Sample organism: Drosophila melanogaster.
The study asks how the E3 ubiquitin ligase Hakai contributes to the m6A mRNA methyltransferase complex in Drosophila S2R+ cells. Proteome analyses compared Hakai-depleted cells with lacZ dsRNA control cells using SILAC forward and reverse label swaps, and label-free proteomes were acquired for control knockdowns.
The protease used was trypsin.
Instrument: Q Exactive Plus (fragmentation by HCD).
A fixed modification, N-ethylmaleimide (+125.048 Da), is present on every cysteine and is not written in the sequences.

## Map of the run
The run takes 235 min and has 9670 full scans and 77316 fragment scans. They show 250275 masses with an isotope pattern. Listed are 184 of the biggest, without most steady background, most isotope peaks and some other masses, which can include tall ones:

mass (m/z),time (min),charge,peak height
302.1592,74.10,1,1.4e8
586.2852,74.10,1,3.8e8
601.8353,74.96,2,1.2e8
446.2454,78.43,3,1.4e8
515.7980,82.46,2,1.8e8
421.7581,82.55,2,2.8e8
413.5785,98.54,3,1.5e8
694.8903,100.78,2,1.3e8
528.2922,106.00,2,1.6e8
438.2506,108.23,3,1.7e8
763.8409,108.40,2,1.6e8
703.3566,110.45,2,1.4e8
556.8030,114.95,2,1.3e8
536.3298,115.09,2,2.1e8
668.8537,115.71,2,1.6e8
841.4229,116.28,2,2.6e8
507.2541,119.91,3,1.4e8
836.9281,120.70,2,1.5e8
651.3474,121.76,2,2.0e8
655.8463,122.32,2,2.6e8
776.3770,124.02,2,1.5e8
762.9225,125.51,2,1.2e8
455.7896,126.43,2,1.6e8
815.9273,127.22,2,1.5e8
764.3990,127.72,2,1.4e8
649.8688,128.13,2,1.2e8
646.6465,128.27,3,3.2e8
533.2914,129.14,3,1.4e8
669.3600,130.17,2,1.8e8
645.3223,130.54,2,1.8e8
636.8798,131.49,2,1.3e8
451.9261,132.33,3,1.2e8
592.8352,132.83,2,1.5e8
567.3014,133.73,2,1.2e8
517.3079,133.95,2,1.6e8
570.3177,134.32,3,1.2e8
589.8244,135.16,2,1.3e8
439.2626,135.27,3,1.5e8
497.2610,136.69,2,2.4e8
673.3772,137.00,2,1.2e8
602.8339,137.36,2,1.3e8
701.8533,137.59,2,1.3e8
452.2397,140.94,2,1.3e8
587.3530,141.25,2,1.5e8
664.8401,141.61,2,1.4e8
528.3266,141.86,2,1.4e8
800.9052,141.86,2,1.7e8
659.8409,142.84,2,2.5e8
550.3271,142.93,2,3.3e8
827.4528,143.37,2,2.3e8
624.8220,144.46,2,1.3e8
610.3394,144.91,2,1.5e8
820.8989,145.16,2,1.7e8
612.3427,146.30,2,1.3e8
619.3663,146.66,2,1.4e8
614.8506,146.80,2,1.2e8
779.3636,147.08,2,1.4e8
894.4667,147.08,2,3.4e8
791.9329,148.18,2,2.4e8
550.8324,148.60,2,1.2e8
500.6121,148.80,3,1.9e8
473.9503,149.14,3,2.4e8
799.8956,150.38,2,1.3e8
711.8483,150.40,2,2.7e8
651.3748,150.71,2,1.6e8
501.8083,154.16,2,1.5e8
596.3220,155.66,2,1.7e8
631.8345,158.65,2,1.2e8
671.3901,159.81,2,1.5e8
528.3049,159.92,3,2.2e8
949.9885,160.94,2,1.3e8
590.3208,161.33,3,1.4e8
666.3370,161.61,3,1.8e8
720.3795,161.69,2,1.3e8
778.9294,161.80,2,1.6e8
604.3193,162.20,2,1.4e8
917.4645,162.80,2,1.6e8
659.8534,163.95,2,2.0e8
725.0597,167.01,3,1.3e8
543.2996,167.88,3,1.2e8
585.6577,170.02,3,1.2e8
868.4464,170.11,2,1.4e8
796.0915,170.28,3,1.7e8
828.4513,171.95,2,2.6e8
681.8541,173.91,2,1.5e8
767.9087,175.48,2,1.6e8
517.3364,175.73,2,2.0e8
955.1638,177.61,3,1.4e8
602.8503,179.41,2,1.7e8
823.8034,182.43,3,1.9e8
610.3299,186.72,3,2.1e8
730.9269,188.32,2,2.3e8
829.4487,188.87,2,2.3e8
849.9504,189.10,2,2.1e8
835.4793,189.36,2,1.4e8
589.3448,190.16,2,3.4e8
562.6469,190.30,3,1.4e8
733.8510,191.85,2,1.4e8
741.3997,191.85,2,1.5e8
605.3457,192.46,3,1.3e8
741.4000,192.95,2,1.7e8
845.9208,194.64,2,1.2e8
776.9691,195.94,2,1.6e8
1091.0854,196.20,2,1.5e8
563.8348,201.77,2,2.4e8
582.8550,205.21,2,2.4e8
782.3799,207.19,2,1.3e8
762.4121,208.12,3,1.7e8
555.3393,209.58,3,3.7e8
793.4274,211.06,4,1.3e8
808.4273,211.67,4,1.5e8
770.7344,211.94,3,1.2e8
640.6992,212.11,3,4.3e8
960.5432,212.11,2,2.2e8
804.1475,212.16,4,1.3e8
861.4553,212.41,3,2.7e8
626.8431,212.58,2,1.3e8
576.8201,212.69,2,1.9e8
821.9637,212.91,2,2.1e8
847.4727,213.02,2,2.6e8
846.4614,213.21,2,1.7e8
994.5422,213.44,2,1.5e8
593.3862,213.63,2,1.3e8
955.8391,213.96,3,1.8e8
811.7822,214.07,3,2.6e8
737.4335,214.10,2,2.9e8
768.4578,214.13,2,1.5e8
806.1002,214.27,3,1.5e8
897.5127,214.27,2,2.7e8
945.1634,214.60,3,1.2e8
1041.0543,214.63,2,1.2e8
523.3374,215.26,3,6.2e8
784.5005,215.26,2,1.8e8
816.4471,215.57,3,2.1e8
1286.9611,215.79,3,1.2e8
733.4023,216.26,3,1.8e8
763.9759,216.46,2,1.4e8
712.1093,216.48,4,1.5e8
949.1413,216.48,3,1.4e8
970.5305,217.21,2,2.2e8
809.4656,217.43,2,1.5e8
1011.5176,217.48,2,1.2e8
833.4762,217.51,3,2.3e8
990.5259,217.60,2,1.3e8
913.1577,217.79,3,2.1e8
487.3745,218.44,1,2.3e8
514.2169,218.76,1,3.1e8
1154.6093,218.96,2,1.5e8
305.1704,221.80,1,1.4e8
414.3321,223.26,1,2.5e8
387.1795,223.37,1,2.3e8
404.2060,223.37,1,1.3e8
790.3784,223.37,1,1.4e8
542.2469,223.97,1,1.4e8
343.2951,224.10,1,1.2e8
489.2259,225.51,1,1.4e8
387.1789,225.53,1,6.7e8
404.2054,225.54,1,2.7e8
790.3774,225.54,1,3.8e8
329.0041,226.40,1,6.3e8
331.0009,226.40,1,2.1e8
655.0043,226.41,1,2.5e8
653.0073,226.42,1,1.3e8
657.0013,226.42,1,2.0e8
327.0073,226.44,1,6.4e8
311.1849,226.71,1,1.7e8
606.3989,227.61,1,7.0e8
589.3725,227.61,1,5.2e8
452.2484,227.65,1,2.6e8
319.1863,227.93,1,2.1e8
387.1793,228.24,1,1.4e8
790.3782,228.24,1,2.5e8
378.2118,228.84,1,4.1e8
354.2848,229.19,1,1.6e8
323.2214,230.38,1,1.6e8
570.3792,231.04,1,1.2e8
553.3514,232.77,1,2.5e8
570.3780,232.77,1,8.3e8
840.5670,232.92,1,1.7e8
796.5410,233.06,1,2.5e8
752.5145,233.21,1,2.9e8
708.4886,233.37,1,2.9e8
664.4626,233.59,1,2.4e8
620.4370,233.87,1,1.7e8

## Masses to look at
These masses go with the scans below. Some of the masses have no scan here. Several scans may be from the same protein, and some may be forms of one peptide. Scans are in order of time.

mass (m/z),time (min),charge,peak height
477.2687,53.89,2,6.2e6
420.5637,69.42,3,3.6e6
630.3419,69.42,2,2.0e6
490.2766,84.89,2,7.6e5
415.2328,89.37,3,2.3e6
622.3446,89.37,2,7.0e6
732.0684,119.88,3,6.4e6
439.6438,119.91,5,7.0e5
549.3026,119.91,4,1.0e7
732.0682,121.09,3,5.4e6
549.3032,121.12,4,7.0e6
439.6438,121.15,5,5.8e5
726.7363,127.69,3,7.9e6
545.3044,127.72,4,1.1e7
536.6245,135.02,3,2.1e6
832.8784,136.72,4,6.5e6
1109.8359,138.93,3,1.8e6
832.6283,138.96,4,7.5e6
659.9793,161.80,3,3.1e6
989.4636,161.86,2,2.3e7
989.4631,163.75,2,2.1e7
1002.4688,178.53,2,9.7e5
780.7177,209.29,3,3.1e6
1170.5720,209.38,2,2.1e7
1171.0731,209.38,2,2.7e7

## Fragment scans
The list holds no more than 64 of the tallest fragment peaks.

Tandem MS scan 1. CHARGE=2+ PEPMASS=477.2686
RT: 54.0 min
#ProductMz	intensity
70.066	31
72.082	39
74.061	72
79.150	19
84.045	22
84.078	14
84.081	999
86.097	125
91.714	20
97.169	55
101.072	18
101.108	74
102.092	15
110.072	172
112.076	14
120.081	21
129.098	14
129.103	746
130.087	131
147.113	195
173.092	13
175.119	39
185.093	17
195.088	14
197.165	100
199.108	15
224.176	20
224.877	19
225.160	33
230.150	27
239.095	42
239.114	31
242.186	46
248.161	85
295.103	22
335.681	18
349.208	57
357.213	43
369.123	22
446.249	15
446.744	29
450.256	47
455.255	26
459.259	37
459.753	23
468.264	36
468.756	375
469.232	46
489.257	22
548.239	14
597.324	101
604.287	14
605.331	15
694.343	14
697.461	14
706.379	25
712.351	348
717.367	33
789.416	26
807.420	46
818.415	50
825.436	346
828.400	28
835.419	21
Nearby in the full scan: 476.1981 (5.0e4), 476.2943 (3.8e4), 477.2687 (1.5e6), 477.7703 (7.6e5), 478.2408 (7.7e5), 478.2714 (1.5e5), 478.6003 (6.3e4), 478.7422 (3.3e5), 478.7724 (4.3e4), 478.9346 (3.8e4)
Peak annotations: 74.061 T immonium | 84.081 K-NH3 immonium | 86.097 L/I immonium | 101.108 a1 | 120.081 F immonium | 129.103 y1-H2O | 130.087 y1-NH3 | 147.113 y1 | 224.176 b2-H2O | 225.160 b2-NH3 | 230.150 y2-H2O | 242.186 b2 | 248.161 y2 | 349.208 y3 | 357.213 b3 | 450.256 y4 | 468.264 precursor-H2O^2+ | 468.756 precursor-NH3^2+ | 597.324 y5 | 605.331 b5 | 694.343 y6-H2O | 706.379 b6 | 712.351 y6 | 789.416 b7-H2O | 807.420 b7 | 825.436 y7
Top candidate: KLDFTTTK
Conf.: very strong

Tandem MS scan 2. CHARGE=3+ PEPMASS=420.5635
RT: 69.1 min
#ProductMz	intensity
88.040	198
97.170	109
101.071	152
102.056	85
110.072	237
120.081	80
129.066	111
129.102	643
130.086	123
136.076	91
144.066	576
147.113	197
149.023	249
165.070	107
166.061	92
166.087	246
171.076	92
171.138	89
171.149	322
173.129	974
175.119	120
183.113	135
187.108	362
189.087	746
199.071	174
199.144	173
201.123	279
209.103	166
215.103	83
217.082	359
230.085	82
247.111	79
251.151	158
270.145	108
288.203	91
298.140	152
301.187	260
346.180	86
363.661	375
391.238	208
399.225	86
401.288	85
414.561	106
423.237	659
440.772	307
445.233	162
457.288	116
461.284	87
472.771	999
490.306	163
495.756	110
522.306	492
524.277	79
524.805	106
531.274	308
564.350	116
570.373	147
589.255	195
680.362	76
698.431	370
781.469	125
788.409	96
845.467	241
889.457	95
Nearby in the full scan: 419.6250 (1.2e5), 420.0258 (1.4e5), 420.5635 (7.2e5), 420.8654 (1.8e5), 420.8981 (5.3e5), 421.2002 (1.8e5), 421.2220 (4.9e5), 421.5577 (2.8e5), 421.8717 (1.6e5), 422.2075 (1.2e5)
Peak annotations: 88.040 a1 | 101.071 Q immonium | 129.102 y1-H2O | 130.086 y1-NH3 | 147.113 y1 | 187.108 y2-NH3 | 189.087 a2 | 199.071 b2-H2O | 217.082 b2 | 298.140 b3-H2O | 301.187 y3 | 346.180 VVM[+15.9949] internal | 391.238 y7-CH4SO^2+ | 414.561 precursor-H2O^3+ | 423.237 y7^2+ | 440.772 y8-CH4SO^2+ | 457.288 y4 | 472.771 y8^2+ | 490.306 y9-CH4SO^2+ | 522.306 y9^2+ | 570.373 y5 | 698.431 y6 | 781.469 y7-CH4SO | 845.467 y7
Top candidate: DTVVM[+15.9949]QLRPGK
Conf.: very strong

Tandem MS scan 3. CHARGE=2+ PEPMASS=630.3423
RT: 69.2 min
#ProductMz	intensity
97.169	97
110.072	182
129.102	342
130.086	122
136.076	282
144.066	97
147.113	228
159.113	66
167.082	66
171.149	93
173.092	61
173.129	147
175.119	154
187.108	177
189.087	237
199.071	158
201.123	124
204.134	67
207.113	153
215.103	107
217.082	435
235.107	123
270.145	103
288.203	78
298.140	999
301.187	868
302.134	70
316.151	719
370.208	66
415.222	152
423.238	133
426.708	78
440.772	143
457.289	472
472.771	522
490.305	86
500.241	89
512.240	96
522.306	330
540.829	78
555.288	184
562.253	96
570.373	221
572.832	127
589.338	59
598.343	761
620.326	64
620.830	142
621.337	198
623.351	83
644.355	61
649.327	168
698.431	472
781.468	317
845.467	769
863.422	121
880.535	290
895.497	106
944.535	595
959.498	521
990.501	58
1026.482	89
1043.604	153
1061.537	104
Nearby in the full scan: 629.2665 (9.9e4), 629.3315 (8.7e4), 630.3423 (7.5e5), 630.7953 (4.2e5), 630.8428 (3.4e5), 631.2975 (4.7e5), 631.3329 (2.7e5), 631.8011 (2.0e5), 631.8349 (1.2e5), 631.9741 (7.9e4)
Same neutral mass as scan 2, in a different charge state and at about the same time. Recurring here: scan 2's y3, y4, y5, y6, y7, y7^2+, y8^2+ and y9^2+.
Peak annotations: 129.102 y1-H2O | 130.086 y1-NH3 | 147.113 y1 | 173.129 TV-CO internal | 187.108 y2-NH3 | 189.087 a2 | 199.071 b2-H2O | 201.123 TV internal | 204.134 y2 | 217.082 b2 | 298.140 b3-H2O | 301.187 y3 | 316.151 b3 | 415.222 b4 | 423.238 y7^2+ | 440.772 y8-CH4SO^2+ | 457.289 y4 | 472.771 y8^2+ | 490.305 y9-CH4SO^2+ | 522.306 y9^2+ | 540.829 y10-CH4SO^2+ | 562.253 b5 | 570.373 y5 | 572.832 y10^2+ | 598.343 precursor-CH4SO^2+ | 621.337 precursor-H2O^2+ | 698.431 y6 | 781.468 y7-CH4SO | 845.467 y7 | 880.535 y8-CH4SO | 895.497 b8-CH4SO | 944.535 y8 | 959.498 b8 | 1043.604 y9
Top candidate: DTVVM[+15.9949]QLRPGK
Conf.: very strong

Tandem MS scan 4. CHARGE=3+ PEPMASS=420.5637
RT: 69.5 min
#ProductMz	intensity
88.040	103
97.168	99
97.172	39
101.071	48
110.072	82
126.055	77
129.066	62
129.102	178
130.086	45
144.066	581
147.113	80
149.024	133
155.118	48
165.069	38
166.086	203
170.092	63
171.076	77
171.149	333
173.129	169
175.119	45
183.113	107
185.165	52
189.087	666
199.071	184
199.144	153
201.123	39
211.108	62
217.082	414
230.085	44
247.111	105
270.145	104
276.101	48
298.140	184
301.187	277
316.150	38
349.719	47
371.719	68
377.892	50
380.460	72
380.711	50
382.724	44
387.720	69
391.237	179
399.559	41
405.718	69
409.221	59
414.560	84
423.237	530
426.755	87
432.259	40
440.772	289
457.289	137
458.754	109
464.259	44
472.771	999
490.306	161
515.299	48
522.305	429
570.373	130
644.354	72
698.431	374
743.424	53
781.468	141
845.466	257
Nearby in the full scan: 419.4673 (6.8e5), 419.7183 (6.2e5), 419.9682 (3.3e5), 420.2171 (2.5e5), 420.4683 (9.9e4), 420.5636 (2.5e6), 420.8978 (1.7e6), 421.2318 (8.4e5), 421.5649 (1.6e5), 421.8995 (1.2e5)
Same precursor as scan 2 and at about the same time. Recurring here: that scan's y3, y4, y5, y6, y7, y7^2+, y8^2+ and y9^2+.
Peak annotations: 88.040 a1 | 101.071 Q immonium | 129.102 y1-H2O | 130.086 y1-NH3 | 147.113 y1 | 171.149 VV-CO internal | 173.129 TV-CO internal | 183.113 TV-H2O internal | 189.087 a2 | 199.071 b2-H2O | 199.144 VV internal | 201.123 TV internal | 217.082 b2 | 247.111 VM[+15.9949] internal | 276.101 M[+15.9949]Q internal | 298.140 b3-H2O | 301.187 y3 | 316.150 b3 | 349.719 y6^2+ | 391.237 y7-CH4SO^2+ | 414.560 precursor-H2O^3+ | 423.237 y7^2+ | 440.772 y8-CH4SO^2+ | 457.289 y4 | 464.259 y8-NH3^2+ | 472.771 y8^2+ | 490.306 y9-CH4SO^2+ | 522.305 y9^2+ | 570.373 y5 | 698.431 y6 | 781.468 y7-CH4SO | 845.466 y7
Top candidate: DTVVM[+15.9949]QLRPGK
Conf.: very strong

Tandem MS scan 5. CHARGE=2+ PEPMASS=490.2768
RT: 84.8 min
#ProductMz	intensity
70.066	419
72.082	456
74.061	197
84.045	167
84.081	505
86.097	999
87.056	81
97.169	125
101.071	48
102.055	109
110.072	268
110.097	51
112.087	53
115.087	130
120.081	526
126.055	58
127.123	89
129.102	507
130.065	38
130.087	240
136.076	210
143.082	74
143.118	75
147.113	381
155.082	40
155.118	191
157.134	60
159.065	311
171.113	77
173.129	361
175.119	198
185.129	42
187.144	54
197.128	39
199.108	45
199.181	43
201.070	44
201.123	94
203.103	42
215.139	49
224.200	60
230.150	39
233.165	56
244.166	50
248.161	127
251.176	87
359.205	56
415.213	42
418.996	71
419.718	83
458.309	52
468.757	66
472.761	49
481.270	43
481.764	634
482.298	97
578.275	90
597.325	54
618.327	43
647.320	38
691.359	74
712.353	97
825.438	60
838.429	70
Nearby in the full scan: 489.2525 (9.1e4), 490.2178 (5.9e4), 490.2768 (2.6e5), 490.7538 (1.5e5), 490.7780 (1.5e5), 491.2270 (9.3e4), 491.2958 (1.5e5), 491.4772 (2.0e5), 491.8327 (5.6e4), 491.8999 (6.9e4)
Relative to scan 1, the neutral mass is about 26.02 Da heavier. Recurring here: scan 1's y1, y2, y5, y6 and y7.
Peak annotations: 74.061 T immonium | 84.081 K-NH3 immonium | 86.097 L/I immonium | 120.081 F immonium | 127.123 a1 | 129.102 y1-H2O | 130.087 y1-NH3 | 147.113 y1 | 155.118 b1 | 230.150 y2-H2O | 248.161 y2 | 251.176 b2-NH3 | 481.270 precursor-H2O^2+ | 481.764 precursor-NH3^2+ | 597.325 y5 | 712.353 y6 | 825.438 y7
Top candidate: [+26.0157]-KLDFTTTK
Conf.: strong

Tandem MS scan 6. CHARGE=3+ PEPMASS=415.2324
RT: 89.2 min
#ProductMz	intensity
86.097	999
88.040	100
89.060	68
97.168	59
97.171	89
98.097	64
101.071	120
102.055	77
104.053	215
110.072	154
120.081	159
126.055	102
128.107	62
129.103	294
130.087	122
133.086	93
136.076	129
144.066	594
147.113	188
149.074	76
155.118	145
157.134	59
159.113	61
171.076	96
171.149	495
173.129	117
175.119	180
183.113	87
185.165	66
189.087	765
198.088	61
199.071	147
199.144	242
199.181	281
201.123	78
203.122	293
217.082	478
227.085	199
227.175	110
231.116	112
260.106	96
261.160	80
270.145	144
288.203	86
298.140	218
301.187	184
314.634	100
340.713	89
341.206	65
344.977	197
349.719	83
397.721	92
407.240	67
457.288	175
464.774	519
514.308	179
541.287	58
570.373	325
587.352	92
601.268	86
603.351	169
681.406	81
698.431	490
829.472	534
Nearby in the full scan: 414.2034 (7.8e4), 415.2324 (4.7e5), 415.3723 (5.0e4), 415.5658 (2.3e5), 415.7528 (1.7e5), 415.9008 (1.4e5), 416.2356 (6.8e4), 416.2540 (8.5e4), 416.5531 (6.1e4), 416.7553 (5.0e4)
Compared with scan 2, the neutral mass is about 15.99 Da lighter. Shared peaks include scan 2's b2, y1, y3, y4, y5 and y6. Shifted by that mass, divided by the ion's charge: that scan's y7 to 829.472, y8^2+ to 464.774, y9^2+ to 514.308.
Peak annotations: 86.097 L/I immonium | 88.040 a1 | 101.071 Q immonium | 104.053 M immonium | 129.103 y1-H2O | 130.087 y1-NH3 | 147.113 y1 | 171.149 VV-CO internal | 173.129 TV-CO internal | 183.113 TV-H2O internal | 189.087 a2 | 199.071 b2-H2O | 199.144 VV internal | 201.123 TV internal | 203.122 VM-CO internal | 217.082 b2 | 231.116 VM internal | 260.106 MQ internal | 298.140 b3-H2O | 301.187 y3 | 341.206 y6-NH3^2+ | 349.719 y6^2+ | 457.288 y4 | 464.774 y8^2+ | 514.308 y9^2+ | 570.373 y5 | 681.406 y6-NH3 | 698.431 y6 | 829.472 y7
Top candidate: DTVVMQLRPGK
Conf.: very strong

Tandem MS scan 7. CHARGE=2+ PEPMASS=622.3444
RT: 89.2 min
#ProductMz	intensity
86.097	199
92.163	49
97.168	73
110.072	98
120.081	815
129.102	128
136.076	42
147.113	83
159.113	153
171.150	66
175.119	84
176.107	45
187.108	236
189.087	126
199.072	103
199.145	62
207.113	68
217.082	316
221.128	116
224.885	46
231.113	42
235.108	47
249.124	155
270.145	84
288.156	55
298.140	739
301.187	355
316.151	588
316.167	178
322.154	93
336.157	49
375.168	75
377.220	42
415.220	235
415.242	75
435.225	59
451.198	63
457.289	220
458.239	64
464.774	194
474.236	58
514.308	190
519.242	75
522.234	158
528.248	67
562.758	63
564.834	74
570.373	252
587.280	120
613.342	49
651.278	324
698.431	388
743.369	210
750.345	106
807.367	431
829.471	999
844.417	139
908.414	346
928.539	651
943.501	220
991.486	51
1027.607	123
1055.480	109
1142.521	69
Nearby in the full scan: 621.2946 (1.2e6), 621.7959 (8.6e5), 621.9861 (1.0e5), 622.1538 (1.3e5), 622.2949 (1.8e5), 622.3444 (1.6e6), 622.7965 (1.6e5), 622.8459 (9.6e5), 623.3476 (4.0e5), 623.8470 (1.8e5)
The same neutral mass as scan 6, in a different charge state and at about the same time. The peaks in common include scan 6's y1, y3, y4, y5, y6, y7, y8^2+ and y9^2+.
Peak annotations: 86.097 L/I immonium | 129.102 y1-H2O | 147.113 y1 | 171.150 VV-CO internal | 187.108 y2-NH3 | 189.087 a2 | 199.072 b2-H2O | 199.145 VV internal | 217.082 b2 | 288.156 a3 | 298.140 b3-H2O | 301.187 y3 | 316.151 b3 | 415.220 b4 | 415.242 y7^2+ | 457.289 y4 | 464.774 y8^2+ | 514.308 y9^2+ | 528.248 b5-H2O | 564.834 y10^2+ | 570.373 y5 | 613.342 precursor-H2O^2+ | 698.431 y6 | 829.471 y7 | 928.539 y8 | 943.501 b8 | 1027.607 y9
Top candidate: DTVVMQLRPGK
Conf.: very strong
Probable co-eluting peptide: VSFTGVEAEM[+15.9949]R [z=2] - 175.119 y1 | 322.154 y2 | 435.225 b4 | 451.198 y3 | 522.234 y4 | 651.278 y5 | 750.345 y6 | 807.367 y7 | 908.414 y8 | 1055.480 y9 | 1142.521 y10

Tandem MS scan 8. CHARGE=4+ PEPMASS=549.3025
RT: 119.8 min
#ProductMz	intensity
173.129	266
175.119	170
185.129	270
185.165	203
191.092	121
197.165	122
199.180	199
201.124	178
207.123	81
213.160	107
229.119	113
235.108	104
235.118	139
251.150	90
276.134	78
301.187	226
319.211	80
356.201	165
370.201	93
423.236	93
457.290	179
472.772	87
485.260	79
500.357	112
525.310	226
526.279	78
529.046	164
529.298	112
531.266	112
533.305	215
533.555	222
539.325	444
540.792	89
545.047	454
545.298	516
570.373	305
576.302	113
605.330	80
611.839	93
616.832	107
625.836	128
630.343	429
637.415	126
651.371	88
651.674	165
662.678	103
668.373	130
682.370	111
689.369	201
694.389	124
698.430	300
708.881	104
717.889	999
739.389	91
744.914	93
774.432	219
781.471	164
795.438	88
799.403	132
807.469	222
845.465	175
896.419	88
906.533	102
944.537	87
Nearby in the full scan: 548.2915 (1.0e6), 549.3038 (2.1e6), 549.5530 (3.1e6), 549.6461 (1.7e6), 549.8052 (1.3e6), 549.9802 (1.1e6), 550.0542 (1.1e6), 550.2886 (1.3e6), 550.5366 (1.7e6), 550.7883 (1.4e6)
Relative to scan 3, the neutral mass is about 934.51 Da heavier. The peaks in common include that scan's y3, y4, y5, y6, y7, y7^2+, y8 and y8^2+.
Peak annotations: 301.187 y3 | 423.236 y7^2+ | 457.290 y4 | 472.772 y8^2+ | 533.305 precursor-CH4SO^4+ | 533.555 precursor-CH4SO^4+ isotope | 545.047 precursor-NH3^4+ | 545.298 precursor-NH3^4+ isotope | 570.373 y5 | 576.302 b10^2+ | 605.330 b5 | 616.832 b11-H2O^2+ | 625.836 b11^2+ | 630.343 y11^2+ | 651.674 y17^3+ | 689.369 y18^3+ | 694.389 y12^2+ | 698.430 y6 | 744.914 y13^2+ | 781.471 y7-CH4SO | 795.438 y14^2+ | 845.465 y7 | 944.537 y8
Top candidate: KLDFTTTKDTVVM[+15.9949]QLRPGK
Conf.: very strong

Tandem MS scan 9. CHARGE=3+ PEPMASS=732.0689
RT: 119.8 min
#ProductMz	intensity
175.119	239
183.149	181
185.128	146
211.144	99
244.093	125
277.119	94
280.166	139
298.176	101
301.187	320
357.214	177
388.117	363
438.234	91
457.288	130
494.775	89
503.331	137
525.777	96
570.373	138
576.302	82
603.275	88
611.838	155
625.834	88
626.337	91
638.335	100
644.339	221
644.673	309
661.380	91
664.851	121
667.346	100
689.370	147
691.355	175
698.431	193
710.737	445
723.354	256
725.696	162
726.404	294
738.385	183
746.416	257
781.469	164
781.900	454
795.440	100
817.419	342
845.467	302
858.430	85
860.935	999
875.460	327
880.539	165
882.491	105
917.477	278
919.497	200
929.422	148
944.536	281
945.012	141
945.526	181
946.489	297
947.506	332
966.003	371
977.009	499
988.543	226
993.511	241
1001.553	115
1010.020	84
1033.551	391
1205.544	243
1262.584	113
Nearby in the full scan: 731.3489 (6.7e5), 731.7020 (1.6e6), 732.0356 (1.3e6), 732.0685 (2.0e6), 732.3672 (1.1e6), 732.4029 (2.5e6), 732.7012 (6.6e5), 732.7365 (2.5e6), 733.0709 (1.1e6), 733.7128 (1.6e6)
Same neutral mass as scan 8, at another charge and at about the same time. The peaks in common include scan 8's y3, y4, y5, y6, y7, y8, y14^2+ and y18^3+.
Peak annotations: 301.187 y3 | 357.214 b3 | 457.288 y4 | 525.777 b9^2+ | 570.373 y5 | 576.302 b10^2+ | 625.834 b11^2+ | 626.337 b11^2+ isotope | 689.370 y18^3+ | 698.431 y6 | 710.737 precursor-CH4SO^3+ | 781.469 y7-CH4SO | 795.440 y14^2+ | 845.467 y7 | 880.539 y8-CH4SO | 919.497 y16^2+ | 944.536 y8 | 945.012 y17-CH4SO^2+ | 947.506 b16^2+ | 977.009 y17^2+ | 1001.553 y18-CH4SO^2+ | 1033.551 y18^2+
Top candidate: KLDFTTTKDTVVM[+15.9949]QLRPGK
Conf.: very strong

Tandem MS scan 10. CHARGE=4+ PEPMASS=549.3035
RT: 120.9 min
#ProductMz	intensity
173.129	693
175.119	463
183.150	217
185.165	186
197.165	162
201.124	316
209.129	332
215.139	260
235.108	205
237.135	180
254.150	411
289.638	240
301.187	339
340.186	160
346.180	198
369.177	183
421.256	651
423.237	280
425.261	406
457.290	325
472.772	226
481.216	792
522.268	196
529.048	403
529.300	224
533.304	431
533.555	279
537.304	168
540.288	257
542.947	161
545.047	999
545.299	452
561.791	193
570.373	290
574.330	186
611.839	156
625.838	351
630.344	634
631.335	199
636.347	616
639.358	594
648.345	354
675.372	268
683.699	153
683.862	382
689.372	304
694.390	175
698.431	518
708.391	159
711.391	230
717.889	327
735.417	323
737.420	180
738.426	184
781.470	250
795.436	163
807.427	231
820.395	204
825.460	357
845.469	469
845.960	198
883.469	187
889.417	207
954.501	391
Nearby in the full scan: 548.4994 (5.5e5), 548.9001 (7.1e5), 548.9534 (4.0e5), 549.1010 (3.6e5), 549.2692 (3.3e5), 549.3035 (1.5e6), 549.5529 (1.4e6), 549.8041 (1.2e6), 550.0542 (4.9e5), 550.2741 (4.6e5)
The same neutral mass as scan 9, at another charge. Recurring here: that scan's b11^2+, y3, y4, y5, y6, y7, y14^2+ and y18^3+.
Peak annotations: 301.187 y3 | 340.186 b3-NH3 | 346.180 VVM[+15.9949] internal | 423.237 y7^2+ | 457.290 y4 | 472.772 y8^2+ | 533.304 precursor-CH4SO^4+ | 533.555 precursor-CH4SO^4+ isotope | 545.047 precursor-NH3^4+ | 545.299 precursor-NH3^4+ isotope | 570.373 y5 | 625.838 b11^2+ | 630.344 y11^2+ | 675.372 b12^2+ | 689.372 y18^3+ | 694.390 y12^2+ | 698.431 y6 | 781.470 y7-CH4SO | 795.436 y14^2+ | 807.427 b7 | 845.469 y7 | 845.960 y15^2+
Top candidate: KLDFTTTKDTVVM[+15.9949]QLRPGK
Conf.: very strong

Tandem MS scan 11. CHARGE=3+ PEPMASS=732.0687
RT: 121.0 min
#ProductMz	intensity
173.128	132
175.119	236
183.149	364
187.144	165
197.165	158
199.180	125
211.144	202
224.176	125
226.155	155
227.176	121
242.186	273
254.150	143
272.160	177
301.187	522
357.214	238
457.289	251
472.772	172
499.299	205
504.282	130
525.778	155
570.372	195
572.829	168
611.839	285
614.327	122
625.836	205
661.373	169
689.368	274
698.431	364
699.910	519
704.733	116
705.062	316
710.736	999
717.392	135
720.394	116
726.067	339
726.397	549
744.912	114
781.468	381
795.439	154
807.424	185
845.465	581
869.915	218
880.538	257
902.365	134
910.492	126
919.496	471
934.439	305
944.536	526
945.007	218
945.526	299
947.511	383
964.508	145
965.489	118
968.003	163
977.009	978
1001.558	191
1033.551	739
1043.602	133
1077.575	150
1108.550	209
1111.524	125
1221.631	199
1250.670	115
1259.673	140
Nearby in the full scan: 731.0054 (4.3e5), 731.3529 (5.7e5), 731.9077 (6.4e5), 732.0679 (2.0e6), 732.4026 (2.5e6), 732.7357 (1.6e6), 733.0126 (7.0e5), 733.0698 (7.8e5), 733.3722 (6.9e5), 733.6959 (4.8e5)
The same precursor as scan 9. Shared peaks include scan 9's y6, y7, y8, y14^2+, y16^2+, y17^2+, y18^2+ and y18^3+.
Peak annotations: 224.176 b2-H2O | 242.186 b2 | 301.187 y3 | 357.214 b3 | 457.289 y4 | 472.772 y8^2+ | 504.282 b4 | 525.778 b9^2+ | 570.372 y5 | 572.829 y10^2+ | 625.836 b11^2+ | 689.368 y18^3+ | 698.431 y6 | 710.736 precursor-CH4SO^3+ | 726.067 precursor-H2O^3+ | 726.397 precursor-NH3^3+ | 744.912 y13^2+ | 781.468 y7-CH4SO | 795.439 y14^2+ | 807.424 b7 | 845.465 y7 | 880.538 y8-CH4SO | 910.492 y16-H2O^2+ | 919.496 y16^2+ | 944.536 y8 | 945.007 y17-CH4SO^2+ | 947.511 b16^2+ | 968.003 y17-H2O^2+ | 977.009 y17^2+ | 1001.558 y18-CH4SO^2+ | 1033.551 y18^2+ | 1043.602 y9 | 1250.670 b11 | 1259.673 y11
Top candidate: KLDFTTTKDTVVM[+15.9949]QLRPGK
Conf.: very strong

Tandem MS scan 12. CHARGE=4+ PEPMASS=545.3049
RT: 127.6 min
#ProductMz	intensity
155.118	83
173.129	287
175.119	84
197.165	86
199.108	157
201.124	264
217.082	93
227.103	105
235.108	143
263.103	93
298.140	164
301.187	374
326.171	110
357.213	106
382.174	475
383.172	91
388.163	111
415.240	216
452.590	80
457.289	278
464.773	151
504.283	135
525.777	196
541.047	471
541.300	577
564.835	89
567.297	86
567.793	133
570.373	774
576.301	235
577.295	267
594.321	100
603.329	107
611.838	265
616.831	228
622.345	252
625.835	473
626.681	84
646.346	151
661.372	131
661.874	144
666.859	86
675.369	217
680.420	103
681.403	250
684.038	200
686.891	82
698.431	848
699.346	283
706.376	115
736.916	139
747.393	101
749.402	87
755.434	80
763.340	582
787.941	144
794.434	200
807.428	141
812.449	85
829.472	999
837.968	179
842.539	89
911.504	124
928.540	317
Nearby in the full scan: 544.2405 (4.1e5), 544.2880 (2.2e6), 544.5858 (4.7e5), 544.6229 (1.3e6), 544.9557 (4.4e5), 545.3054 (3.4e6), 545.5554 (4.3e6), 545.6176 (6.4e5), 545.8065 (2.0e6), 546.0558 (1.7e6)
Compared with scan 8, this peptide measures about 15.99 Da lighter. Recurring here: that scan's b10^2+, b11^2+, y3, y4, y5 and y6. Moved by the same mass, divided by the ion's charge: scan 8's y7 to 829.472, y7^2+ to 415.240, y8 to 928.540, y8^2+ to 464.773, y11^2+ to 622.345.
Peak annotations: 173.129 TV-CO internal | 201.124 TV internal | 217.082 DT internal | 235.108 DF-CO internal | 263.103 DF internal | 301.187 y3 | 357.213 b3 | 415.240 y7^2+ | 457.289 y4 | 464.773 y8^2+ | 504.283 b4 | 525.777 b9^2+ | 541.047 precursor-NH3^4+ | 541.300 precursor-NH3^4+ isotope | 564.835 y10^2+ | 567.297 b10-H2O^2+ | 567.793 b10-NH3^2+ | 570.373 y5 | 576.301 b10^2+ | 616.831 b11-H2O^2+ | 622.345 y11^2+ | 625.835 b11^2+ | 626.681 b16^3+ | 646.346 y17^3+ | 666.859 b12-NH3^2+ | 675.369 b12^2+ | 681.403 y6-NH3 | 684.038 y18^3+ | 698.431 y6 | 706.376 b6 | 736.916 y13^2+ | 807.428 b7 | 812.449 y7-NH3 | 829.472 y7 | 837.968 y15^2+ | 911.504 y16^2+ | 928.540 y8
Top candidate: KLDFTTTKDTVVMQLRPGK
Conf.: very strong

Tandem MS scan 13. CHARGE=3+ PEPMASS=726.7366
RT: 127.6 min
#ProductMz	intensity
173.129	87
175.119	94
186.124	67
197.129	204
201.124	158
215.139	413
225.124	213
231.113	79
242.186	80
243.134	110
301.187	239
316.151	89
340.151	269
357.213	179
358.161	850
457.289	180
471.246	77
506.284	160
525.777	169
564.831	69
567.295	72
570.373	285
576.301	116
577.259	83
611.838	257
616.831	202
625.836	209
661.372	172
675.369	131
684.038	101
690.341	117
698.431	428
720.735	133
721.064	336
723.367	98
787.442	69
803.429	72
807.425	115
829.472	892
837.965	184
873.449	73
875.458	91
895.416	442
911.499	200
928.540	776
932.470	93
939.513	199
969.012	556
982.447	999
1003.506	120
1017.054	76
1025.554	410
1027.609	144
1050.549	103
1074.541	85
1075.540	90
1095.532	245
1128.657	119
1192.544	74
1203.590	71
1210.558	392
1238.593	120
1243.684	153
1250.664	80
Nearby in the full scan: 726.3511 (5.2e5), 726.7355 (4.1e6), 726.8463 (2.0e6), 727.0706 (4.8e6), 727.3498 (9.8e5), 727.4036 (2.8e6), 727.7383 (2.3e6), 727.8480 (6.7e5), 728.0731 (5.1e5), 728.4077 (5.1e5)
The same neutral mass as scan 12, in a different charge state and at about the same time. Recurring here: scan 12's y5, y6, y7, y8, y10^2+, y15^2+, y16^2+ and y18^3+.
Peak annotations: 173.129 TV-CO internal | 186.124 y2-H2O | 201.124 TV internal | 242.186 b2 | 301.187 y3 | 316.151 DTV internal | 357.213 b3 | 457.289 y4 | 525.777 b9^2+ | 564.831 y10^2+ | 567.295 b10-H2O^2+ | 570.373 y5 | 576.301 b10^2+ | 616.831 b11-H2O^2+ | 625.836 b11^2+ | 675.369 b12^2+ | 684.038 y18^3+ | 698.431 y6 | 720.735 precursor-H2O^3+ | 721.064 precursor-NH3^3+ | 787.442 y14^2+ | 807.425 b7 | 829.472 y7 | 837.965 y15^2+ | 911.499 y16^2+ | 928.540 y8 | 939.513 b16^2+ | 969.012 y17^2+ | 1025.554 y18^2+ | 1027.609 y9 | 1050.549 b9 | 1128.657 y10 | 1243.684 y11 | 1250.664 b11
Top candidate: KLDFTTTKDTVVMQLRPGK
Conf.: very strong

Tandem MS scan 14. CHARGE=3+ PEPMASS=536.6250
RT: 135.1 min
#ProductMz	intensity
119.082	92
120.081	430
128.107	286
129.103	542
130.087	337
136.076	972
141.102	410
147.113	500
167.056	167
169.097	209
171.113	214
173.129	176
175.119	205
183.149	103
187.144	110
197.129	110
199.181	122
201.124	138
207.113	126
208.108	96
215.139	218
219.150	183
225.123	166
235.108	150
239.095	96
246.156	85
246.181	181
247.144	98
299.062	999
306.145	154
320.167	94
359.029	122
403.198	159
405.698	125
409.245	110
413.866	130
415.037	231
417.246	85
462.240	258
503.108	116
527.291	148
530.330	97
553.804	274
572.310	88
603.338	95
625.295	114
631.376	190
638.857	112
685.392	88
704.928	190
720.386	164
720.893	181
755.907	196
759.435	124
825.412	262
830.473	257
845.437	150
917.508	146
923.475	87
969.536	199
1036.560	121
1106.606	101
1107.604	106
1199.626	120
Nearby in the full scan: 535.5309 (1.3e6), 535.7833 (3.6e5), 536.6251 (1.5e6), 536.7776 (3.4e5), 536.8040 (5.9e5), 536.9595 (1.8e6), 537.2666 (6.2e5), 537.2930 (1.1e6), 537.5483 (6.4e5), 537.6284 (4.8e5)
Peak annotations: 129.103 y1-H2O | 130.087 y1-NH3 | 136.076 Y immonium | 141.102 a2 | 147.113 y1 | 169.097 b2 | 246.181 y2 | 306.145 AYA internal | 320.167 b6^2+ | 403.198 b4 | 405.698 b8^2+ | 409.245 y3 | 462.240 b9^2+ | 553.804 y9^2+ | 572.310 y4 | 603.338 y10^2+ | 638.857 y11^2+ | 685.392 y5 | 720.386 y12^2+ | 720.893 y12^2+ isotope | 755.907 y13^2+ | 923.475 b9 | 969.536 y8 | 1036.560 b10 | 1106.606 y9 | 1107.604 y9 isotope | 1199.626 b11
Top candidate: PAYAVHGNILYYVK
Conf.: very strong

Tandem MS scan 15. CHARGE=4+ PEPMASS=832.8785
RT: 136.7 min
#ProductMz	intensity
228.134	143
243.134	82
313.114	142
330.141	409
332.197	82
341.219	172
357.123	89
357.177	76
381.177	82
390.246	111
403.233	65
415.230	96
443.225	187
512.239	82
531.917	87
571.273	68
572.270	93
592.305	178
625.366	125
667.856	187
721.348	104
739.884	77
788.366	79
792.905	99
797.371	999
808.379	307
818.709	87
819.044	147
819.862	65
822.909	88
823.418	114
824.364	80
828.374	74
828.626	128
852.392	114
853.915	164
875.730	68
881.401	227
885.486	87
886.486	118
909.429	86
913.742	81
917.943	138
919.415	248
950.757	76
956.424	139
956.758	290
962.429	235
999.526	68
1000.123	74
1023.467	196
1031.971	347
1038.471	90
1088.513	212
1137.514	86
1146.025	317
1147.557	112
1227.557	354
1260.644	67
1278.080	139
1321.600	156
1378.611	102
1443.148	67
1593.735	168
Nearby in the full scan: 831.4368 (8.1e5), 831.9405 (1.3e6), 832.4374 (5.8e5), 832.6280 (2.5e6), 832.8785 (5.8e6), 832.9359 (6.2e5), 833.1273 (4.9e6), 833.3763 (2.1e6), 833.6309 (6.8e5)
Peak annotations: 228.134 NL internal | 243.134 LE internal | 313.114 b3-NH3 | 330.141 b3 | 357.123 CQ internal | 357.177 NLE internal | 390.246 y3 | 415.230 a4 | 443.225 b4 | 512.239 y9^2+ | 531.917 y14^3+ | 571.273 PKDTE internal | 572.270 b5 | 592.305 y5 | 721.348 y6 | 788.366 y14-H2O^2+ | 797.371 y14^2+ | 808.379 y7 | 818.709 y20^3+ | 819.044 y20^3+ isotope | 828.374 precursor-NH3^4+ | 828.626 precursor-NH3^4+ isotope | 852.392 y21^3+ | 853.915 y15^2+ | 881.401 y22^3+ | 909.429 y16-NH3^2+ | 917.943 y16^2+ | 919.415 y23^3+ | 962.429 y24^3+ | 1000.123 y25^3+ | 1023.467 y9 | 1031.971 y17^2+ | 1137.514 y19-NH3^2+ | 1146.025 y19^2+ | 1227.557 y20^2+ | 1278.080 y21^2+ | 1321.600 y22^2+ | 1378.611 y23^2+ | 1443.148 y24^2+ | 1593.735 y14
Top candidate: TNNLENSTYDLCQIPKDTESQSESDSKR via the M+1 peak
Conf.: very strong

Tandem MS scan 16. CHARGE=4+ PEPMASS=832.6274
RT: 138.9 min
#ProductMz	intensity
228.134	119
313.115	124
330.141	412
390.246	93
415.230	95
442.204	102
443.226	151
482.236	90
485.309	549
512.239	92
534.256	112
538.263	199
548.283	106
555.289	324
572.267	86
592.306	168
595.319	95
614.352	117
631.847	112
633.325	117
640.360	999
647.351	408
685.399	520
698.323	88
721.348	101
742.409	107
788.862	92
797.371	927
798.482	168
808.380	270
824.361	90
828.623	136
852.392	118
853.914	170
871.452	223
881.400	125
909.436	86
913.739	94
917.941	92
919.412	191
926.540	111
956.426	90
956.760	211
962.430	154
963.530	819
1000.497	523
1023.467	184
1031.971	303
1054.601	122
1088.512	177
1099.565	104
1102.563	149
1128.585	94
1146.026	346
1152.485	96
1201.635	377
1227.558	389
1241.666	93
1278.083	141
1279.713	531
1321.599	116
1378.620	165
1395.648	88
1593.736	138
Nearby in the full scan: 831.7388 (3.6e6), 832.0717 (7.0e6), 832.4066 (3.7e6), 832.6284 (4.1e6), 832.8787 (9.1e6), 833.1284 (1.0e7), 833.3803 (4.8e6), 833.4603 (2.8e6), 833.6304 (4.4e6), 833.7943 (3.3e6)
Peak annotations: 313.115 b3-NH3 | 330.141 b3 | 390.246 y3 | 415.230 a4 | 443.226 b4 | 512.239 y9^2+ | 572.267 b5 | 592.306 y5 | 721.348 y6 | 788.862 y14-NH3^2+ | 797.371 y14^2+ | 808.380 y7 | 852.392 y21^3+ | 853.914 y15^2+ | 881.400 y22^3+ | 909.436 y16-NH3^2+ | 917.941 y16^2+ | 919.412 y23^3+ | 962.430 y24^3+ | 1023.467 y9 | 1031.971 y17^2+ | 1146.026 y19^2+ | 1152.485 b10 | 1227.558 y20^2+ | 1278.083 y21^2+ | 1321.599 y22^2+ | 1378.620 y23^2+ | 1593.736 y14
Top candidate: TNNLENSTYDLCQIPKDTESQSESDSKR
Conf.: very strong

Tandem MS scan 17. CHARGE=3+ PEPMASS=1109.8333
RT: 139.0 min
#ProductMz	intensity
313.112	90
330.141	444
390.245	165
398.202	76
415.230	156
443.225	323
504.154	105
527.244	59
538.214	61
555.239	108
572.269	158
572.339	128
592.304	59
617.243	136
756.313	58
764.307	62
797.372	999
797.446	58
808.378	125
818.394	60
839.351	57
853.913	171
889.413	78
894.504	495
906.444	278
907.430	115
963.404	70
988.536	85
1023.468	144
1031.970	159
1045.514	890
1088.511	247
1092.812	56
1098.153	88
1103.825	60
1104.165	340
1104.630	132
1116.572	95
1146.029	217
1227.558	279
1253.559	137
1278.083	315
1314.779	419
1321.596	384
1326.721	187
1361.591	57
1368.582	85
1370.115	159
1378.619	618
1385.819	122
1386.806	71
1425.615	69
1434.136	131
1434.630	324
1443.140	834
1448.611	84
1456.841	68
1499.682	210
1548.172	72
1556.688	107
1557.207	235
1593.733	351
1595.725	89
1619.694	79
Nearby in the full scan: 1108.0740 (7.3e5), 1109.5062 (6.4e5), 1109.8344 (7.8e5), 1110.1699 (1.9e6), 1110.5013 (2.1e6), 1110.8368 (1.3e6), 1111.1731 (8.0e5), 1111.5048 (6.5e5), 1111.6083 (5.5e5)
Same neutral mass as scan 16, at another charge and at about the same time. Recurring here: scan 16's y14^2+, y15^2+, y17^2+, y19^2+, y20^2+, y21^2+, y22^2+ and y23^2+.
Peak annotations: 313.112 b3-NH3 | 330.141 b3 | 390.245 y3 | 415.230 a4 | 443.225 b4 | 555.239 b5-NH3 | 572.269 b5 | 592.304 y5 | 756.313 b7-NH3 | 797.372 y14^2+ | 808.378 y7 | 853.913 y15^2+ | 1023.468 y9 | 1031.970 y17^2+ | 1103.825 precursor-H2O^3+ | 1104.165 precursor-NH3^3+ | 1146.029 y19^2+ | 1227.558 y20^2+ | 1253.559 y11 | 1278.083 y21^2+ | 1321.596 y22^2+ | 1368.582 y12 | 1370.115 y23-NH3^2+ | 1378.619 y23^2+ | 1434.136 y24-H2O^2+ | 1434.630 y24-NH3^2+ | 1443.140 y24^2+ | 1499.682 y25^2+ | 1593.733 y14
Top candidate: TNNLENSTYDLCQIPKDTESQSESDSKR
Conf.: very strong
Probable co-eluting peptide: GPPQQQQAAPLPLPPQPAGSIK [z=2] - 572.339 y6 | 797.446 y8 | 894.504 y9 | 906.444 b9 | 1116.572 b11 | 1314.779 y13 | 1326.721 b13 | 1385.819 y14

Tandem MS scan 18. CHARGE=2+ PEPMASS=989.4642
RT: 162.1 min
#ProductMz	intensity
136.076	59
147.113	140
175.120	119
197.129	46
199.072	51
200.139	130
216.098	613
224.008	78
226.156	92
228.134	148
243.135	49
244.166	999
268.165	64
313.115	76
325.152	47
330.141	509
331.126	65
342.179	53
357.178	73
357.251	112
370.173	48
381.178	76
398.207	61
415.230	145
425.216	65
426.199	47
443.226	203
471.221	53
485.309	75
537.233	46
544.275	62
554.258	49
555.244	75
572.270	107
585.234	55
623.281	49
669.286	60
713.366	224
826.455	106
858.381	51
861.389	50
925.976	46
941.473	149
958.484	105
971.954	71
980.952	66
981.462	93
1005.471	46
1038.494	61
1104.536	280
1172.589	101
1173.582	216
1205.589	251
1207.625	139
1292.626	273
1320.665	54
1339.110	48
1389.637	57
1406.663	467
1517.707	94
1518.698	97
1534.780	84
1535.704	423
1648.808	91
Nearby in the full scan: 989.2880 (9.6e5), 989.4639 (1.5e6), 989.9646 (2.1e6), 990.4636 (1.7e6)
Against scan 17, this peptide measures about 1349.56 Da lighter. Recurring here: scan 17's b3, b4 and b5. Moved by the same mass: that scan's y14 to 244.166 (y2 here).
Peak annotations: 136.076 Y immonium | 147.113 y1 | 199.072 b2-NH3 | 200.139 NL-CO internal | 216.098 b2 | 226.156 y2-H2O | 228.134 NL internal | 243.135 LE internal | 244.166 y2 | 313.115 b3-NH3 | 330.141 b3 | 331.126 ENS internal | 342.179 NNL internal | 357.178 NLE internal | 357.251 y3 | 415.230 a4 | 425.216 b4-H2O | 426.199 b4-NH3 | 443.226 b4 | 471.221 NNLE internal | 485.309 y4 | 544.275 a5 | 554.258 b5-H2O | 555.244 b5-NH3 | 572.270 b5 | 585.234 DLCQ internal | 669.286 b6-NH3 | 713.366 y5 | 826.455 y6 | 941.473 y7 | 980.952 precursor-NH3^2+ | 981.462 precursor-NH3^2+ isotope | 1104.536 y8 | 1205.589 y9 | 1292.626 y10 | 1389.637 y11-NH3 | 1406.663 y11 | 1517.707 y12-H2O | 1518.698 y12-H2O isotope | 1535.704 y12
Top candidate: TNNLENSTYDLCQIPK
Conf.: very strong

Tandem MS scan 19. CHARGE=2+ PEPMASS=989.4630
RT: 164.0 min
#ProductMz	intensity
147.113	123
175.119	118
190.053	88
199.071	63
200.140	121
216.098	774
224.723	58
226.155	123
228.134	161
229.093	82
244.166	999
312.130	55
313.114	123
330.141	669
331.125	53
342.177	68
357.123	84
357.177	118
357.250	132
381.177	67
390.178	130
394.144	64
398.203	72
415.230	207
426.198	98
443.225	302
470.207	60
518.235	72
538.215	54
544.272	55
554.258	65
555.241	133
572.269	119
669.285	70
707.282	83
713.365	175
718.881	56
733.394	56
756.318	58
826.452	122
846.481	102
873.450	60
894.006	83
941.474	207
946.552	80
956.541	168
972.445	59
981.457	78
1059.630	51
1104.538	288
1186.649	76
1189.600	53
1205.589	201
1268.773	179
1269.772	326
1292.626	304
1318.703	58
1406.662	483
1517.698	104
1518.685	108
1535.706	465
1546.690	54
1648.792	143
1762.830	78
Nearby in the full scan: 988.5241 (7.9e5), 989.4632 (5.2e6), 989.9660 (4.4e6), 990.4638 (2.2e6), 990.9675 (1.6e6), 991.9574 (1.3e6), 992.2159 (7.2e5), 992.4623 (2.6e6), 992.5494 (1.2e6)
The same precursor as scan 18, but 2 min later. Shared peaks include scan 18's y5, y6, y7, y8, y9, y10, y11 and y12.
Peak annotations: 147.113 y1 | 199.071 b2-NH3 | 200.140 NL-CO internal | 216.098 b2 | 226.155 y2-H2O | 228.134 NL internal | 229.093 NN internal | 244.166 y2 | 312.130 b3-H2O | 313.114 b3-NH3 | 330.141 b3 | 331.125 ENS internal | 342.177 NNL internal | 357.123 CQ internal | 357.177 NLE internal | 357.250 y3 | 415.230 a4 | 426.198 b4-NH3 | 443.225 b4 | 470.207 LCQ internal | 544.272 a5 | 554.258 b5-H2O | 555.241 b5-NH3 | 572.269 b5 | 669.285 b6-NH3 | 713.365 y5 | 756.318 b7-NH3 | 826.452 y6 | 941.474 y7 | 1104.538 y8 | 1205.589 y9 | 1292.626 y10 | 1406.662 y11 | 1517.698 y12-H2O | 1518.685 y12-NH3 | 1535.706 y12 | 1648.792 y13 | 1762.830 y14
Top candidate: TNNLENSTYDLCQIPK
Conf.: very strong

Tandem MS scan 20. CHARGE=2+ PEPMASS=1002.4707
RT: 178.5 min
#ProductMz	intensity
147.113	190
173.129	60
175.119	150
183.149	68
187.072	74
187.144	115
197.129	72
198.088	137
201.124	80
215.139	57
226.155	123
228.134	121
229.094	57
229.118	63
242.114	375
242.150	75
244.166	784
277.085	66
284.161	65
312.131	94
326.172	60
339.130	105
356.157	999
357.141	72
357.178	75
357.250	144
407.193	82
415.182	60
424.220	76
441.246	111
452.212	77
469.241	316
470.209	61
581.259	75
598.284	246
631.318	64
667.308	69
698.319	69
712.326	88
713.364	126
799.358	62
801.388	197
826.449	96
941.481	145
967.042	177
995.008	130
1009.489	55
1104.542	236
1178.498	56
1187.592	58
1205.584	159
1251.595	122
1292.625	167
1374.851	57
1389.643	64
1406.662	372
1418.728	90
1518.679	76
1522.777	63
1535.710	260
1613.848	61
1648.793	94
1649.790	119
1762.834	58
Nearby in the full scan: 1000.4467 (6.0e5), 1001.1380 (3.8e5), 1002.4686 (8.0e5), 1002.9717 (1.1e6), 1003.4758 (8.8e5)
Relative to scan 18, the neutral mass is about 26.01 Da heavier. Recurring here: scan 18's y5, y6, y7, y8, y9, y10, y11 and y12. Shifted by that mass: scan 18's b2 to 242.114, b3 to 356.157, b4 to 469.241, b5 to 598.284.
Peak annotations: 147.113 y1 | 201.124 DL-CO internal | 226.155 y2-H2O | 228.134 NL internal | 229.094 NN internal | 229.118 DL internal | 242.114 b2 | 242.150 QI internal | 244.166 y2 | 339.130 b3-NH3 | 356.157 b3 | 357.178 NLE internal | 357.250 y3 | 441.246 a4 | 452.212 b4-NH3 | 469.241 b4 | 470.209 LCQ internal | 581.259 b5-NH3 | 598.284 b5 | 712.326 b6 | 713.364 y5 | 799.358 b7 | 826.449 y6 | 941.481 y7 | 1104.542 y8 | 1178.498 b10 | 1205.584 y9 | 1292.625 y10 | 1389.643 y11-NH3 | 1406.662 y11 | 1518.679 y12-NH3 | 1535.710 y12 | 1648.793 y13 | 1649.790 y13 isotope | 1762.834 y14
Top candidate: [+26.0157]-TNNLENSTYDLCQIPK
Conf.: moderate

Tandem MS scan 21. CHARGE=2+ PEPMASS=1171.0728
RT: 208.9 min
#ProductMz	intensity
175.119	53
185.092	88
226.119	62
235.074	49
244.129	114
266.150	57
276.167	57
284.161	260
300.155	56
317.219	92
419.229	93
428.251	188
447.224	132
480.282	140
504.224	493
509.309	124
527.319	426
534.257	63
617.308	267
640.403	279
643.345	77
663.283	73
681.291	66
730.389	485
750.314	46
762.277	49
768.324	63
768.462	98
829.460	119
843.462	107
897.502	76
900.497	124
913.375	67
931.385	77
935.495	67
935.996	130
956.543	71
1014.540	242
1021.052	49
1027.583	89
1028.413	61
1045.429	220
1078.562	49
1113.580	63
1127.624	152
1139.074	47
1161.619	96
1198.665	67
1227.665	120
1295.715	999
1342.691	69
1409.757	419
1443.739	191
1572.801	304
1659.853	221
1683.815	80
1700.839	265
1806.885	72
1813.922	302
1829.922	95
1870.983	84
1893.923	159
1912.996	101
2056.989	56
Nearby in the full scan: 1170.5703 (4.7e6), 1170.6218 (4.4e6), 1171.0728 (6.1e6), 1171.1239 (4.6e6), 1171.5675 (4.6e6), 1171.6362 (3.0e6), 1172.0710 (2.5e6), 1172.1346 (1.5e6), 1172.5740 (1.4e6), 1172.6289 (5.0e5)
Peak annotations: 175.119 y1 | 185.092 b2 | 235.074 SM[+15.9949] internal | 266.150 b3-H2O | 276.167 y2 | 284.161 b3 | 419.229 a4 | 447.224 b4 | 504.224 y3 | 534.257 b5 | 617.308 y4 | 663.283 b6-H2O | 681.291 b6 | 730.389 y5 | 750.314 b7-H2O | 768.324 b7 | 829.460 y6 | 900.497 y7 | 913.375 b8-H2O | 931.385 b8 | 1014.540 y8 | 1045.429 b9 | 1127.624 y9 | 1198.665 y10 | 1295.715 y11 | 1409.757 y12 | 1659.853 y14 | 1806.885 y15 | 1829.922 y16-CH4SO | 1893.923 y16 | 2056.989 y17
Top candidate: SPVYSM[+15.9949]SYNPALNAVLICTR via the M+1 peak
Conf.: very strong

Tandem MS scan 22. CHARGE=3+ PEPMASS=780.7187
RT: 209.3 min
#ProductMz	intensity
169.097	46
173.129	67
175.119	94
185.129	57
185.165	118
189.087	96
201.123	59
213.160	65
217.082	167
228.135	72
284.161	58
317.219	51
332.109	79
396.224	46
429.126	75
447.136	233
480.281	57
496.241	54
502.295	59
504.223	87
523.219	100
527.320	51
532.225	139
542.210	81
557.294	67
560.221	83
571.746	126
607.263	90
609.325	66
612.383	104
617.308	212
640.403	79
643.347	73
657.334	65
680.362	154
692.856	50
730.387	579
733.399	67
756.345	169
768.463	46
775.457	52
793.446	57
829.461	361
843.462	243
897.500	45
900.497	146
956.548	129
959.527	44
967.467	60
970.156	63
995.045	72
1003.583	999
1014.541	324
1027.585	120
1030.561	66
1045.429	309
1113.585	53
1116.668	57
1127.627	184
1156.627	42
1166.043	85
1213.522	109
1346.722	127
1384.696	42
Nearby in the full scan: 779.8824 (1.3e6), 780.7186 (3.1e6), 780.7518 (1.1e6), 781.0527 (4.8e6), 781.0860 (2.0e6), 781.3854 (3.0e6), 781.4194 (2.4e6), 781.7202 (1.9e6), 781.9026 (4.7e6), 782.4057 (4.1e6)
Peak annotations: 175.119 y1 | 284.161 b3 | 396.224 NPAL internal | 504.223 y3 | 617.308 y4 | 730.387 y5 | 829.461 y6 | 900.497 y7 | 1014.541 y8 | 1045.429 b9 | 1127.627 y9 | 1213.522 b11
Top candidate: SPVYSM[+15.9949]SYNPALNAVLICTR
Conf.: very strong

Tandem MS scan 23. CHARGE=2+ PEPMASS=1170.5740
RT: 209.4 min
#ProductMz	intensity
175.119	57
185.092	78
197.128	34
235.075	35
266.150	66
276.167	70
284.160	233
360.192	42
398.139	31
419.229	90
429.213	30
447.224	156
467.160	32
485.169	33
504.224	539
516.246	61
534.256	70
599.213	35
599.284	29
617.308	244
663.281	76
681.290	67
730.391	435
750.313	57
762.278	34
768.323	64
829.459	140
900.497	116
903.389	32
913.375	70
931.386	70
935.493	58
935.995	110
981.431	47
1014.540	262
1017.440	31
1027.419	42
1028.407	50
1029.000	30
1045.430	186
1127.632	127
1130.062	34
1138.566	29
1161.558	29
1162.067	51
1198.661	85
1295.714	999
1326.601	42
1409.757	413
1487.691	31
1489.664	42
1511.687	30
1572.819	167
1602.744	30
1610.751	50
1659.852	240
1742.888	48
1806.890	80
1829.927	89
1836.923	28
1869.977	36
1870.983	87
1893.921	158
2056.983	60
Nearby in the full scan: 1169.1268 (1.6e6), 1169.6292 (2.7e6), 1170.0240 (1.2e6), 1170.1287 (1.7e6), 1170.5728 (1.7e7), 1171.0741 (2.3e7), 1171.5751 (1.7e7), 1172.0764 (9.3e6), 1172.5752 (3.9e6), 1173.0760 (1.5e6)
Same neutral mass as scan 22, in a different charge state and at about the same time. Recurring here: scan 22's y1, y3, y4, y5, y6, y7, y8 and y9.
Peak annotations: 175.119 y1 | 185.092 b2 | 197.128 PV internal | 235.075 SM[+15.9949] internal | 266.150 b3-H2O | 276.167 y2 | 284.160 b3 | 360.192 PVY internal | 398.139 YSM[+15.9949] internal | 419.229 a4 | 429.213 b4-H2O | 447.224 b4 | 485.169 YSM[+15.9949]S internal | 504.224 y3 | 516.246 b5-H2O | 534.256 b5 | 617.308 y4 | 663.281 b6-H2O | 681.290 b6 | 730.391 y5 | 750.313 b7-H2O | 768.323 b7 | 829.459 y6 | 900.497 y7 | 903.389 a8 | 913.375 b8-H2O | 931.386 b8 | 981.431 b9-CH4SO | 1014.540 y8 | 1017.440 a9 | 1027.419 b9-H2O | 1028.407 b9-NH3 | 1029.000 y17^2+ | 1045.430 b9 | 1127.632 y9 | 1138.566 precursor-CH4SO^2+ | 1161.558 precursor-H2O^2+ | 1162.067 precursor-NH3^2+ | 1198.661 y10 | 1295.714 y11 | 1326.601 b12 | 1409.757 y12 | 1511.687 b14 | 1572.819 y13 | 1610.751 b15 | 1659.852 y14 | 1742.888 y15-CH4SO | 1806.890 y15 | 1829.927 y16-CH4SO | 1836.923 b17 | 1893.921 y16 | 2056.983 y17
Top candidate: SPVYSM[+15.9949]SYNPALNAVLICTR
Conf.: very strong

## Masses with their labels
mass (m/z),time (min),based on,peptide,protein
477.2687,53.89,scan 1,KLDFTTTK,alphaCOP
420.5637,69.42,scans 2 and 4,DTVVM[+15.9949]QLRPGK,alphaCOP
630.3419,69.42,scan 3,DTVVM[+15.9949]QLRPGK,alphaCOP
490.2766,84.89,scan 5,[+26.0157]-KLDFTTTK,alphaCOP
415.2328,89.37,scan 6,DTVVMQLRPGK,alphaCOP
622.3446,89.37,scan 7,DTVVMQLRPGK,alphaCOP
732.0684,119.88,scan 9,KLDFTTTKDTVVM[+15.9949]QLRPGK,alphaCOP
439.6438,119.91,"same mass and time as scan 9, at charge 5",KLDFTTTKDTVVM[+15.9949]QLRPGK,alphaCOP
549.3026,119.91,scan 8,KLDFTTTKDTVVM[+15.9949]QLRPGK,alphaCOP
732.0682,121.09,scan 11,KLDFTTTKDTVVM[+15.9949]QLRPGK,alphaCOP
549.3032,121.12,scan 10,KLDFTTTKDTVVM[+15.9949]QLRPGK,alphaCOP
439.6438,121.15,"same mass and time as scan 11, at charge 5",KLDFTTTKDTVVM[+15.9949]QLRPGK,alphaCOP
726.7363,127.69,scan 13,KLDFTTTKDTVVMQLRPGK,alphaCOP
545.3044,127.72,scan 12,KLDFTTTKDTVVMQLRPGK,alphaCOP
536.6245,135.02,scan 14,PAYAVHGNILYYVK,alphaCOP
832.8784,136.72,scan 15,TNNLENSTYDLCQIPKDTESQSESDSKR via the M+1 peak,alphaCOP
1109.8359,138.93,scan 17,TNNLENSTYDLCQIPKDTESQSESDSKR,alphaCOP
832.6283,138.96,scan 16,TNNLENSTYDLCQIPKDTESQSESDSKR,alphaCOP
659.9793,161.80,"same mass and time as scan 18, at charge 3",TNNLENSTYDLCQIPK,alphaCOP
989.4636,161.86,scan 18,TNNLENSTYDLCQIPK,alphaCOP
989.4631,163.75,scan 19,TNNLENSTYDLCQIPK,alphaCOP
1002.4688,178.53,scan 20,[+26.0157]-TNNLENSTYDLCQIPK (uncertain),"alphaCOP, if the peptide is right"
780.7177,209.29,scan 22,SPVYSM[+15.9949]SYNPALNAVLICTR,alphaCOP
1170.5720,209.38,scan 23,SPVYSM[+15.9949]SYNPALNAVLICTR,alphaCOP
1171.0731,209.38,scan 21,SPVYSM[+15.9949]SYNPALNAVLICTR via the M+1 peak,alphaCOP

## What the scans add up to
- Scans 1, 2, 3, 4, 5, 6, 7, 8, 9, 10, 11, 12, 13, 14, 15, 16, 17, 18, 19, 21, 22 and 23: 7 peptides of Coatomer subunit alpha (alphaCOP, Q9W0B8). These scans cover residues 327-340 and 346-412 of its 1234 residues. Scan 20 may belong here too.